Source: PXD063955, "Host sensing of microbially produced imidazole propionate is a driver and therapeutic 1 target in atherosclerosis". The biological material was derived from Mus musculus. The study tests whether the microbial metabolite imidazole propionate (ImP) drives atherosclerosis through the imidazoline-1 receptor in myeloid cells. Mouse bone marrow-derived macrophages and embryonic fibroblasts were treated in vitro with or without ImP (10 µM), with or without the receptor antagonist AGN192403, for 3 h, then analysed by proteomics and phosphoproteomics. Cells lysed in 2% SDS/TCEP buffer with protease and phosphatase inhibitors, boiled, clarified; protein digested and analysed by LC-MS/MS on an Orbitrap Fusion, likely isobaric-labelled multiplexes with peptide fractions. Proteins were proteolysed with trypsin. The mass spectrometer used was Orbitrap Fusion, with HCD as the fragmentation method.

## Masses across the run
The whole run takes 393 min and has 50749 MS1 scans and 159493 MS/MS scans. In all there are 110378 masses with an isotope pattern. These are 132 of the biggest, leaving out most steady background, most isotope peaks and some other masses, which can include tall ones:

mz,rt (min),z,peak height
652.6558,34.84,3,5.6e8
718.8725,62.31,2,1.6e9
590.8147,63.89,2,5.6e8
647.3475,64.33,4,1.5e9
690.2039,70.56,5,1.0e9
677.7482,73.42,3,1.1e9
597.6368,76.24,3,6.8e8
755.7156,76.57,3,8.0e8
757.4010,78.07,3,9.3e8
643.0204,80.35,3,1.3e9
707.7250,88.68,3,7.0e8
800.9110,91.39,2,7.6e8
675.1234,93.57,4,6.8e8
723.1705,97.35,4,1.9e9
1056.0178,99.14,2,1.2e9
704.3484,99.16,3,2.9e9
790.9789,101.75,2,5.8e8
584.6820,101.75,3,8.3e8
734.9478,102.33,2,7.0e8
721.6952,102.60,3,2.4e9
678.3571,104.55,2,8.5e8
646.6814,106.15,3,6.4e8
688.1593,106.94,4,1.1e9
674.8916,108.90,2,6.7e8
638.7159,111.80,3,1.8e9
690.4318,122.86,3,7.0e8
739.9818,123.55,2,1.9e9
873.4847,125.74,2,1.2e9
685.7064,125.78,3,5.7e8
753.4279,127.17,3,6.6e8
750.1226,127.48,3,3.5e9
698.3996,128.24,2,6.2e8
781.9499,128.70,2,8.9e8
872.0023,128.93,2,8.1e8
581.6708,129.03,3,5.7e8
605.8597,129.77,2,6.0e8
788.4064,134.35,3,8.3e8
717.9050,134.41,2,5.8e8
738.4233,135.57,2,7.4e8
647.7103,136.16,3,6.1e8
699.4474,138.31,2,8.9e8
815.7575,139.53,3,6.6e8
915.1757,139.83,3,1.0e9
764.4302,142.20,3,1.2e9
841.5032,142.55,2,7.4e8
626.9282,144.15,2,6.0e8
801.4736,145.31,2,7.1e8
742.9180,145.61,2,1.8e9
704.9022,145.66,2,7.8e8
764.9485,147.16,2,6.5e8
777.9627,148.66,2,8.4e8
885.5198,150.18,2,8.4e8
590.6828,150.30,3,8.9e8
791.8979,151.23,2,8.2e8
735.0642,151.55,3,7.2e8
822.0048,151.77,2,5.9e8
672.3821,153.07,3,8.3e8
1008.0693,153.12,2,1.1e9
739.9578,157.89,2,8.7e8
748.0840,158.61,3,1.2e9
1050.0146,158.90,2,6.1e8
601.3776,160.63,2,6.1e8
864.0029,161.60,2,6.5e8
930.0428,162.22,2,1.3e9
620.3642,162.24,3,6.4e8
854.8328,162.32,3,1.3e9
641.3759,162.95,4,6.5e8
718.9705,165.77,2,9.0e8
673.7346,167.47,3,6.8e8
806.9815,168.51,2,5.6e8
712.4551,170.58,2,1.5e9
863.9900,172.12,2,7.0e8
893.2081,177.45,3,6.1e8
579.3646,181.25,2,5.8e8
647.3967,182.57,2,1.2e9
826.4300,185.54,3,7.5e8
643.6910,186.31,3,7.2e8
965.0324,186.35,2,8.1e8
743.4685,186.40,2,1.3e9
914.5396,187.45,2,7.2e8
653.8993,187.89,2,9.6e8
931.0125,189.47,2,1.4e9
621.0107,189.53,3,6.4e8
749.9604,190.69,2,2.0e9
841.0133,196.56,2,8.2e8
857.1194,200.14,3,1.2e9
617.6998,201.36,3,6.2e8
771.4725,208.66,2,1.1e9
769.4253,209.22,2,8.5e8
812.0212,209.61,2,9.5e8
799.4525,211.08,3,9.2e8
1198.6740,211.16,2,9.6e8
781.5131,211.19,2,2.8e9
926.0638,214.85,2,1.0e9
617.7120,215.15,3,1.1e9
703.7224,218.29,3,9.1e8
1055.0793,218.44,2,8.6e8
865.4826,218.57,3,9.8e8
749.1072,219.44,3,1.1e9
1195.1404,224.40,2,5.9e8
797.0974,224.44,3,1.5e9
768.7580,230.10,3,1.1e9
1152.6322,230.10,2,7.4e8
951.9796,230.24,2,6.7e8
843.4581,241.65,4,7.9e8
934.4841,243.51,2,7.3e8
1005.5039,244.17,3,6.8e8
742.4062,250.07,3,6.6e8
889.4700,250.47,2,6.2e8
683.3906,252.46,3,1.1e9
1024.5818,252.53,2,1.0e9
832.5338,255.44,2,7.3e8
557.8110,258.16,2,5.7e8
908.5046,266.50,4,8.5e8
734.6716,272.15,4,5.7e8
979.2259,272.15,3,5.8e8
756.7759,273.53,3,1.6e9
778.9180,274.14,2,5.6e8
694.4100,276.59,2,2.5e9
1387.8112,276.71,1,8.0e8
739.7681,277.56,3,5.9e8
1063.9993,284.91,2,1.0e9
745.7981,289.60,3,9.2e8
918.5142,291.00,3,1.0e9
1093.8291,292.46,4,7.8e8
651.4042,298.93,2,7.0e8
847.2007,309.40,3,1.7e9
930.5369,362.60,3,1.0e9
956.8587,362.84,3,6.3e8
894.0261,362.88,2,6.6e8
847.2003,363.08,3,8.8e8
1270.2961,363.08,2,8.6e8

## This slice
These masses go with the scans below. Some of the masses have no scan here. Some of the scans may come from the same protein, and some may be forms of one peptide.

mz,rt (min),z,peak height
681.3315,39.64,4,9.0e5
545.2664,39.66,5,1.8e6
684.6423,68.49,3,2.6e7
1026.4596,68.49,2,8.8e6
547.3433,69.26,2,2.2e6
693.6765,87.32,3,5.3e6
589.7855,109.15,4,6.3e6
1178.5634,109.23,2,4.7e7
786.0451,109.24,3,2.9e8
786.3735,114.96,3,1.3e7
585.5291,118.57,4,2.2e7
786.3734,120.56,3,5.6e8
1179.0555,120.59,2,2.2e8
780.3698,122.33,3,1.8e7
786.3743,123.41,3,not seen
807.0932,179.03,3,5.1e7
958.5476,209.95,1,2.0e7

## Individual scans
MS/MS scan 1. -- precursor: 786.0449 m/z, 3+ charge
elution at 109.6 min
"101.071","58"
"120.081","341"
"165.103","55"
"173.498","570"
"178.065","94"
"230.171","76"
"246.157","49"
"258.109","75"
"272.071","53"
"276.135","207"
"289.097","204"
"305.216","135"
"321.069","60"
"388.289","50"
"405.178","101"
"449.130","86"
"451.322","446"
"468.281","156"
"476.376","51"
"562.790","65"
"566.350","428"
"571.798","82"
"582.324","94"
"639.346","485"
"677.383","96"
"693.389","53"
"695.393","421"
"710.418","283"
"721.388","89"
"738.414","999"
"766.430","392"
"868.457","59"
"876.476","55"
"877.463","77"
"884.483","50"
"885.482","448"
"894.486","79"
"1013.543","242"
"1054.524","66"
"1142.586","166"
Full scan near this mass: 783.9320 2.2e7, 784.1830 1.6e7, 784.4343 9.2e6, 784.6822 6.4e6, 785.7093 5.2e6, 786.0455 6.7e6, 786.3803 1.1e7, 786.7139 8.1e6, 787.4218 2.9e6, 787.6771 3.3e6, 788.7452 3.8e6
ID: [+304.2071]-YNGVFQEC[+57.0215]C[+57.0215]QAEDK[+304.2071]
Confidence: 99%
Protein: Albumin (ALB, P02769, Bos taurus), a common contaminant
Peak labels: immonium Q 101.07 | immonium F 120.08 | internal QE 258.11 | internal FQ 276.14 | internal C[+57.0215]Q 289.10 | whole tag 305.22 | internal C[+57.0215]C[+57.0215] 321.07 | internal FQE 405.18 | internal C[+57.0215]C[+57.0215]Q 449.13 | y1 451.32 | b1 468.28 | y2 566.35 | b2 582.32 | b3 639.35 | y3-18 677.38 | y3 695.39 | a4 710.42 | b4-17 721.39 | b4 738.41 | y4 766.43 | b5-17 868.46 | y5-18 876.48 | y5-17 877.46 | b5 885.48 | y5 894.49 | b6 1013.54 | y6 1054.52 | b7 1142.59

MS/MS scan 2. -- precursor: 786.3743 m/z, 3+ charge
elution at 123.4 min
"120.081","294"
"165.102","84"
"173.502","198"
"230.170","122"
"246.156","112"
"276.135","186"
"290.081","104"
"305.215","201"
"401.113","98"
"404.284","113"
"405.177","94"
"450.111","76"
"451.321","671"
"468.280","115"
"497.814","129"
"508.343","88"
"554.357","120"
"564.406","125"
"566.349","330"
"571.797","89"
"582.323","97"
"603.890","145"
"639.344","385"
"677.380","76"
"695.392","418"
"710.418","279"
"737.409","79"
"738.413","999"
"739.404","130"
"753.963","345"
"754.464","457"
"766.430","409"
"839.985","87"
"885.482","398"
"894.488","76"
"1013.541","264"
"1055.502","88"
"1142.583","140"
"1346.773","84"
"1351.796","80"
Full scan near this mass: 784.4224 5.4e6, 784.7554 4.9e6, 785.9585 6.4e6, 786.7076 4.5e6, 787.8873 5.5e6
ID: [+304.2071]-YNGVFQEC[+57.0215]C[+57.0215]QAEDK[+304.2071] at M+1
Confidence: 65%
Could also be: [+304.2071]-YNGVFQEC[+57.0215]C[+57.0215]Q[+0.9840]AEDK[+304.2071] (prob. 25%)
Protein: Albumin (ALB, P02769, Bos taurus), a common contaminant
Peak labels (top candidate): immonium F 120.08 | internal FQ 276.14 | internal EC[+57.0215] 290.08 | whole tag 305.22 | internal FQE 405.18 | internal EC[+57.0215]C[+57.0215] 450.11 | y1 451.32 | b1 468.28 | y2 566.35 | b2 582.32 | b3 639.34 | y3-18 677.38 | y3 695.39 | a4 710.42 | b4 738.41 | y4 766.43 | b5 885.48 | y5 894.49 | b6 1013.54 | b7 1142.58

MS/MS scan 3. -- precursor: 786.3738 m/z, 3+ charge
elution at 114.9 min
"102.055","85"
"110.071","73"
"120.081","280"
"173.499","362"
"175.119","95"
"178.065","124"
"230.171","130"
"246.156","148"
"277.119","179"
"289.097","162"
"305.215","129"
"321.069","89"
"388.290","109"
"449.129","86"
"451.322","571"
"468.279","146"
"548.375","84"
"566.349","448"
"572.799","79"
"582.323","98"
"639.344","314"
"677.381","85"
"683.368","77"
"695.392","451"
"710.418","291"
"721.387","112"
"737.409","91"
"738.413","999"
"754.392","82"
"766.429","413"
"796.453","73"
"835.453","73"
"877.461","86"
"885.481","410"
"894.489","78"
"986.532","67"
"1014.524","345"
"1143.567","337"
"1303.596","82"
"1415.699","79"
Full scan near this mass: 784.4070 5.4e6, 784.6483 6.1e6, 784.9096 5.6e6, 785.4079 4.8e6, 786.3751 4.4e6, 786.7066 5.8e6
Compared with scan 1, this peptide measures about 0.99 Da heavier. Recurring here: that scan's b3, b4, b5, y1, y2, y3, y4 and y5. Shifted by that mass: that scan's b6 to 1014.52, b7 to 1143.57.
ID: [+304.2071]-YNGVFQ[+0.9840]EC[+57.0215]C[+57.0215]QAEDK[+304.2071]
Confidence: 99%
Protein: Albumin (ALB, P02769, Bos taurus), a common contaminant
Peak labels: immonium E 102.06 | immonium F 120.08 | internal FQ[+0.9840] 277.12 | internal C[+57.0215]Q 289.10 | whole tag 305.22 | internal C[+57.0215]C[+57.0215] 321.07 | internal C[+57.0215]C[+57.0215]Q 449.13 | y1 451.32 | b1 468.28 | y2 566.35 | b2 582.32 | b3 639.34 | y3-18 677.38 | y3 695.39 | a4 710.42 | b4-17 721.39 | b4 738.41 | y4 766.43 | y5-17 877.46 | b5 885.48 | y5 894.49 | a6 986.53 | b6 1014.52 | b7 1143.57 | b8 1303.60

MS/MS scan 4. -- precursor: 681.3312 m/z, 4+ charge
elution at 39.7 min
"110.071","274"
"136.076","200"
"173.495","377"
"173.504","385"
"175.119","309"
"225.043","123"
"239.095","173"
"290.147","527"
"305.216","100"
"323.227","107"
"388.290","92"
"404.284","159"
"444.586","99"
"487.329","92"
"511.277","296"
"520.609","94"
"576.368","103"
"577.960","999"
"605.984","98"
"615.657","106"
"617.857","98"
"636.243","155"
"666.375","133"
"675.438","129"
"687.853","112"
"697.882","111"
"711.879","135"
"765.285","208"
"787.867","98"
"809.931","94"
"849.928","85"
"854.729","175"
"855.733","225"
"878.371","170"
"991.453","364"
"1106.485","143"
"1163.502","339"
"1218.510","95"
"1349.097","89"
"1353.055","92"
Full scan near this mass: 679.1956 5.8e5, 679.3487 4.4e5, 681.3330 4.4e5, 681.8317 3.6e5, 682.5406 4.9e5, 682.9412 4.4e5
ID: [+304.2071]-VHK[+304.2071]EC[+57.0215]C[+57.0215]HGDLLEC[+57.0215]ADDR
Confidence: 99%
Protein: Albumin (ALB, P02769, Bos taurus), a common contaminant
Peak labels: immonium H 110.07 | y1 175.12 | y2 290.15 | whole tag 305.22 | b1 404.28 | b3^2 487.33 | b7^3 520.61 | b9^3 577.96 | b10^3 615.66 | y5 636.24 | b6^2 711.88 | y6 765.29 | y7 878.37 | y8 991.45 | y9 1106.49 | y10 1163.50

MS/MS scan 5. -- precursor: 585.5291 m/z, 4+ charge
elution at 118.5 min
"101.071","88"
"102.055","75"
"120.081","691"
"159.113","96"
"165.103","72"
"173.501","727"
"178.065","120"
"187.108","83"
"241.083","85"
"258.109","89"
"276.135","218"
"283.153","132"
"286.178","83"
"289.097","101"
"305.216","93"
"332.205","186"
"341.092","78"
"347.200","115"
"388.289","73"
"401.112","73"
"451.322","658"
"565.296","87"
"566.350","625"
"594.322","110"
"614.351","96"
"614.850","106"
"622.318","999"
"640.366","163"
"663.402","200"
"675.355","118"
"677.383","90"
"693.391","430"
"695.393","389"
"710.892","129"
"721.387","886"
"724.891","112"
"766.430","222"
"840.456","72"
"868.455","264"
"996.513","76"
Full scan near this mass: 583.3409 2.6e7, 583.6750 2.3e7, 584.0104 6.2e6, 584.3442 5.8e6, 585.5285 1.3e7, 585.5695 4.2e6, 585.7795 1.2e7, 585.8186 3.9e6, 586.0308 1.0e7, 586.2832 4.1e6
Relative to scan 1, the neutral mass is about 17.03 Da lighter. The peaks in common include that scan's y1, y2, y3 and y4. Shifted by that mass: that scan's b2 to 565.30, b3 to 622.32, b4 to 721.39, b5 to 868.46, b6 to 996.51.
ID: [+304.2071]-YN[-17.0265]GVFQEC[+57.0215]C[+57.0215]QAEDK[+304.2071]
Confidence: 75%
Protein: Albumin (ALB, P02769, Bos taurus), a common contaminant, if the peptide is right
Peak labels: immonium Q 101.07 | immonium E 102.06 | immonium F 120.08 | internal QE 258.11 | internal FQ 276.14 | internal C[+57.0215]Q 289.10 | whole tag 305.22 | y1 451.32 | b2 565.30 | y2 566.35 | a3 594.32 | b3 622.32 | y3-18 677.38 | a4 693.39 | y3 695.39 | b4 721.39 | y4 766.43 | a5 840.46 | b5 868.46 | b6 996.51

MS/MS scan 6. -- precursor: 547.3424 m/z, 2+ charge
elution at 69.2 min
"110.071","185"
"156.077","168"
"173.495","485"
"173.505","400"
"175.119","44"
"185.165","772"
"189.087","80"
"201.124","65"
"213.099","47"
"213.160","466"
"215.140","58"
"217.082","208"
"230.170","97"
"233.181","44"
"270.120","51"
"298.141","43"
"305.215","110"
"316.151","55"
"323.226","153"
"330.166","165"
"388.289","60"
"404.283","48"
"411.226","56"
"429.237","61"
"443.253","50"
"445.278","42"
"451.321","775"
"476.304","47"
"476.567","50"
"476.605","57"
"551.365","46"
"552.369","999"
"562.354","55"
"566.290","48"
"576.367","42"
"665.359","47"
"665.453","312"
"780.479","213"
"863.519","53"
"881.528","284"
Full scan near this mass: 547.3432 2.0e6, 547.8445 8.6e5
ID: LVTDLTK[+304.2071]
Confidence: 99%
Protein: Albumin (ALB, P02769, Bos taurus), a common contaminant
Peak labels: a2 185.17 | internal TD-28 189.09 | internal VT 201.12 | b2 213.16 | internal LT 215.14 | internal TD 217.08 | internal VTD-18 298.14 | whole tag 305.22 | internal VTD 316.15 | internal TDL 330.17 | b4-18 411.23 | b4 429.24 | y1 451.32 | y2 552.37 | y3 665.45 | y4 780.48 | y5-18 863.52 | y5 881.53

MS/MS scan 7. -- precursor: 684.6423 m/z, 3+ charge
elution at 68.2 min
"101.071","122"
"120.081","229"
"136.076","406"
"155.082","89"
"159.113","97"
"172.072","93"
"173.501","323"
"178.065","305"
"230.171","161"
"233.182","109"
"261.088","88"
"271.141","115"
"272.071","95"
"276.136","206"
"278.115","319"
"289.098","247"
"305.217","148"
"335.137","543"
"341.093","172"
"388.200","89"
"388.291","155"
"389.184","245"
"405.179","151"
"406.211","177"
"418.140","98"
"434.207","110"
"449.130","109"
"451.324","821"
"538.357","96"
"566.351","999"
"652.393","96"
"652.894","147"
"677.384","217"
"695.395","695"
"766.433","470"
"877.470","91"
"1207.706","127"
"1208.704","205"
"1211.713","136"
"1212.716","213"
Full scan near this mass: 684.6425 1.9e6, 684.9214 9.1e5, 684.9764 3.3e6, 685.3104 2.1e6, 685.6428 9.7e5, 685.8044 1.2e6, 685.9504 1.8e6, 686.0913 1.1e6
Against scan 1, this peptide measures about 304.21 Da lighter. The peaks in common include that scan's y1, y2, y3 and y4. Moved by the same mass: scan 1's b2 to 278.12, b3 to 335.14, b4 to 434.21.
ID: YNGVFQEC[+57.0215]C[+57.0215]QAEDK[+304.2071]
Confidence: 99%
Protein: Albumin (ALB, P02769, Bos taurus), a common contaminant
Peak labels: immonium Q 101.07 | immonium F 120.08 | immonium Y 136.08 | internal NG 172.07 | b2-17 261.09 | internal NGV 271.14 | internal FQ 276.14 | b2 278.12 | internal C[+57.0215]Q 289.10 | whole tag 305.22 | b3 335.14 | internal FQE 405.18 | a4 406.21 | internal QEC[+57.0215] 418.14 | b4 434.21 | internal C[+57.0215]C[+57.0215]Q 449.13 | y1 451.32 | y2 566.35 | y3-18 677.38 | y3 695.40 | y4 766.43 | y5-17 877.47

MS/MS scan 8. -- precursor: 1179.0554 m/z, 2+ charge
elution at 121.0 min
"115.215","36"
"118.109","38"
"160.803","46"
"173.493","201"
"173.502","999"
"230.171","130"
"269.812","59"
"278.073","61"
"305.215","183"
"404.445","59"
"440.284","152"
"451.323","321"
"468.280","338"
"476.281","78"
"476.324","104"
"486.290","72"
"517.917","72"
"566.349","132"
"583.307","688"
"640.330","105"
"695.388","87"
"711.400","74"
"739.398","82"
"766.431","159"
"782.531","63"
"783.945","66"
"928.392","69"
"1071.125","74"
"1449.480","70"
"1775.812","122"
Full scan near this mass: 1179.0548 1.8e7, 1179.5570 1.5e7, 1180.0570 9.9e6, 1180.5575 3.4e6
Same neutral mass as scan 3, at another charge, but 6 min later. A modification may sit on another residue here, which would move the fragments between the two sites. Shared peaks include scan 3's b1, y1, y2, y3 and y4.
ID: [+304.2071]-YN[+0.9840]GVFQEC[+57.0215]C[+57.0215]QAEDK[+304.2071]
Confidence: 99%
Protein: Albumin (ALB, P02769, Bos taurus), a common contaminant
Peak labels: whole tag 305.22 | a1 440.28 | y1 451.32 | b1 468.28 | y2 566.35 | b2 583.31 | b3 640.33 | y3 695.39 | a4 711.40 | b4 739.40 | y4 766.43

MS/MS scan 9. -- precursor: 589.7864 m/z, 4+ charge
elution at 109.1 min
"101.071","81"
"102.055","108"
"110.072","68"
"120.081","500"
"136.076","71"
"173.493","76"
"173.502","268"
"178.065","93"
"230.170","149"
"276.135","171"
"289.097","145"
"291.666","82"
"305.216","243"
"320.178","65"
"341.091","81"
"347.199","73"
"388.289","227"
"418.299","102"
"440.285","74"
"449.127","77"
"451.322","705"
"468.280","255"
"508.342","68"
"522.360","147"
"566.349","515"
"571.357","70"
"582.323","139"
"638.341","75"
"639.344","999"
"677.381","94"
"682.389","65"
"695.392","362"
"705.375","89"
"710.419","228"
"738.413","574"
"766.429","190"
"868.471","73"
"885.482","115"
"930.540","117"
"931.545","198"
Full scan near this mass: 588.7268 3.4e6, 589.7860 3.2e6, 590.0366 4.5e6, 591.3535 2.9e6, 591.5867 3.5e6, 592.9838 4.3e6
Same neutral mass as scan 1, at another charge. Shared peaks include that scan's b2, b3, b4, b5, y1, y2, y3 and y4.
ID: [+304.2071]-YNGVFQEC[+57.0215]C[+57.0215]QAEDK[+304.2071]
Confidence: 99%
Protein: Albumin (ALB, P02769, Bos taurus), a common contaminant
Peak labels: immonium Q 101.07 | immonium E 102.06 | immonium F 120.08 | immonium Y 136.08 | internal FQ 276.14 | internal C[+57.0215]Q 289.10 | whole tag 305.22 | a1 440.29 | internal C[+57.0215]C[+57.0215]Q 449.13 | y1 451.32 | b1 468.28 | y2 566.35 | b2 582.32 | b3 639.34 | y3-18 677.38 | y3 695.39 | a4 710.42 | b4 738.41 | y4 766.43 | b5 885.48

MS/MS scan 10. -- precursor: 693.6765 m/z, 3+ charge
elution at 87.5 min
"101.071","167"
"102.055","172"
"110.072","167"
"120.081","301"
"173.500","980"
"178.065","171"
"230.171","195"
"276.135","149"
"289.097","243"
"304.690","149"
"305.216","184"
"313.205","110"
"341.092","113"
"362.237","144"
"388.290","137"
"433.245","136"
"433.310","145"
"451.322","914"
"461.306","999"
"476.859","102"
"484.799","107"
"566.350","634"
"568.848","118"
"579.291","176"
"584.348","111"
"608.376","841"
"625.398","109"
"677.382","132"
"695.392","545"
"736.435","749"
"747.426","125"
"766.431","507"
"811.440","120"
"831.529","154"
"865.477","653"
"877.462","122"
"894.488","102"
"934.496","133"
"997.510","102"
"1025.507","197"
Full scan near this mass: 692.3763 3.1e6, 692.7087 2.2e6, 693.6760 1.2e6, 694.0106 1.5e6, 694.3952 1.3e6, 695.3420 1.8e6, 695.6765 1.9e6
Against scan 7, this peptide measures about 27.10 Da heavier. The peaks in common include scan 7's y1, y2, y3 and y4. Shifted by that mass: scan 7's b3 to 362.24 (b1 here), b4 to 461.31 (b2 here).
ID: [+304.2071]-GVFQEC[+57.0215]C[+57.0215]QAEDK[+304.2071]
Confidence: 99%
Protein: Albumin (ALB, P02769, Bos taurus), a common contaminant
Peak labels: immonium Q 101.07 | immonium E 102.06 | immonium F 120.08 | internal FQ 276.14 | internal C[+57.0215]Q 289.10 | whole tag 305.22 | b1 362.24 | a2 433.31 | y1 451.32 | b2 461.31 | y2 566.35 | b3 608.38 | y3-18 677.38 | y3 695.39 | b4 736.44 | y4 766.43 | b5 865.48 | y5-17 877.46 | y5 894.49 | a6 997.51 | b6 1025.51

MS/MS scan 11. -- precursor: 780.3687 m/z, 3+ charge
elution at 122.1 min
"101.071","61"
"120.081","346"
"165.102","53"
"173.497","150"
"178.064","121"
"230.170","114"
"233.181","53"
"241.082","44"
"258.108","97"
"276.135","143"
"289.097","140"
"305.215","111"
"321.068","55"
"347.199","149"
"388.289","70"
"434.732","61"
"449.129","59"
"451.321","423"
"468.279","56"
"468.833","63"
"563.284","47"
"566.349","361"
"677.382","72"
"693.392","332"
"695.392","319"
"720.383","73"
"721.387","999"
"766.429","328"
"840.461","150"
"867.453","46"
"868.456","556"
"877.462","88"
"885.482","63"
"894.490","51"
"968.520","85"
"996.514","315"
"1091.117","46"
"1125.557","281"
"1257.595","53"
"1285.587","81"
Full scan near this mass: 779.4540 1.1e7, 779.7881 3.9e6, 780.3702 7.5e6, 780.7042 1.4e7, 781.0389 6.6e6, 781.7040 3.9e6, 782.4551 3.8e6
Against scan 1, the neutral mass is about 17.03 Da lighter. Shared peaks include scan 1's b1, y1, y2, y3, y4 and y5. Moved by the same mass: scan 1's b4 to 721.39, b5 to 868.46, b6 to 996.51, b7 to 1125.56.
ID: [+304.2071]-YN[-17.0265]GVFQEC[+57.0215]C[+57.0215]QAEDK[+304.2071]
Confidence: 70%
Protein: Albumin (ALB, P02769, Bos taurus), a common contaminant, if the peptide is right
Peak labels: immonium Q 101.07 | immonium F 120.08 | internal QE 258.11 | internal FQ 276.14 | internal C[+57.0215]Q 289.10 | whole tag 305.22 | internal C[+57.0215]C[+57.0215] 321.07 | internal C[+57.0215]C[+57.0215]Q 449.13 | y1 451.32 | b1 468.28 | y2 566.35 | y3-18 677.38 | a4 693.39 | y3 695.39 | b4 721.39 | y4 766.43 | a5 840.46 | b5 868.46 | y5-17 877.46 | y5 894.49 | a6 968.52 | b6 996.51 | b7 1125.56 | a8 1257.60 | b8 1285.59

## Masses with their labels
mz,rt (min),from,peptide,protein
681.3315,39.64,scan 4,[+304.2071]-VHK[+304.2071]EC[+57.0215]C[+57.0215]HGDLLEC[+57.0215]ADDR,"ALB of Bos taurus, a contaminant"
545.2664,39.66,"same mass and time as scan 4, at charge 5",[+304.2071]-VHK[+304.2071]EC[+57.0215]C[+57.0215]HGDLLEC[+57.0215]ADDR,"ALB of Bos taurus, a contaminant"
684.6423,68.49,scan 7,YNGVFQEC[+57.0215]C[+57.0215]QAEDK[+304.2071],"ALB of Bos taurus, a contaminant"
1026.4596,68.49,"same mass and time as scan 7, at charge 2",YNGVFQEC[+57.0215]C[+57.0215]QAEDK[+304.2071],"ALB of Bos taurus, a contaminant"
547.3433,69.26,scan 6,LVTDLTK[+304.2071],"ALB of Bos taurus, a contaminant"
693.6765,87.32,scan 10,[+304.2071]-GVFQEC[+57.0215]C[+57.0215]QAEDK[+304.2071],"ALB of Bos taurus, a contaminant"
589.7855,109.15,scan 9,[+304.2071]-YNGVFQEC[+57.0215]C[+57.0215]QAEDK[+304.2071],"ALB of Bos taurus, a contaminant"
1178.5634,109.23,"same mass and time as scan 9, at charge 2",[+304.2071]-YNGVFQEC[+57.0215]C[+57.0215]QAEDK[+304.2071],"ALB of Bos taurus, a contaminant"
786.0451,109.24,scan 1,[+304.2071]-YNGVFQEC[+57.0215]C[+57.0215]QAEDK[+304.2071],"ALB of Bos taurus, a contaminant"
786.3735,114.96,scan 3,[+304.2071]-YNGVFQ[+0.9840]EC[+57.0215]C[+57.0215]QAEDK[+304.2071],"ALB of Bos taurus, a contaminant"
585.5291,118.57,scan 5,[+304.2071]-YN[-17.0265]GVFQEC[+57.0215]C[+57.0215]QAEDK[+304.2071] (uncertain),"ALB of Bos taurus, a contaminant, if the peptide is right"
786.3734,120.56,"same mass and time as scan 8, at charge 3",[+304.2071]-YN[+0.9840]GVFQEC[+57.0215]C[+57.0215]QAEDK[+304.2071],"ALB of Bos taurus, a contaminant"
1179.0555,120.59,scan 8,[+304.2071]-YN[+0.9840]GVFQEC[+57.0215]C[+57.0215]QAEDK[+304.2071],"ALB of Bos taurus, a contaminant"
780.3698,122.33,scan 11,[+304.2071]-YN[-17.0265]GVFQEC[+57.0215]C[+57.0215]QAEDK[+304.2071] (uncertain),"ALB of Bos taurus, a contaminant, if the peptide is right"
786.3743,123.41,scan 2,[+304.2071]-YNGVFQEC[+57.0215]C[+57.0215]QAEDK[+304.2071] at M+1 (uncertain),"ALB of Bos taurus, a contaminant"
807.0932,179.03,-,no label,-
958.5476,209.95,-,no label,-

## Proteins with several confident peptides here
- Scans 1, 2, 3, 4, 6, 7, 8, 9 and 10: 4 peptides of Albumin (ALB, P02769, Bos taurus), a common contaminant. These scans cover residues 184-197 and 257-280 of its 607 residues. Scans 5 and 11 may belong here too.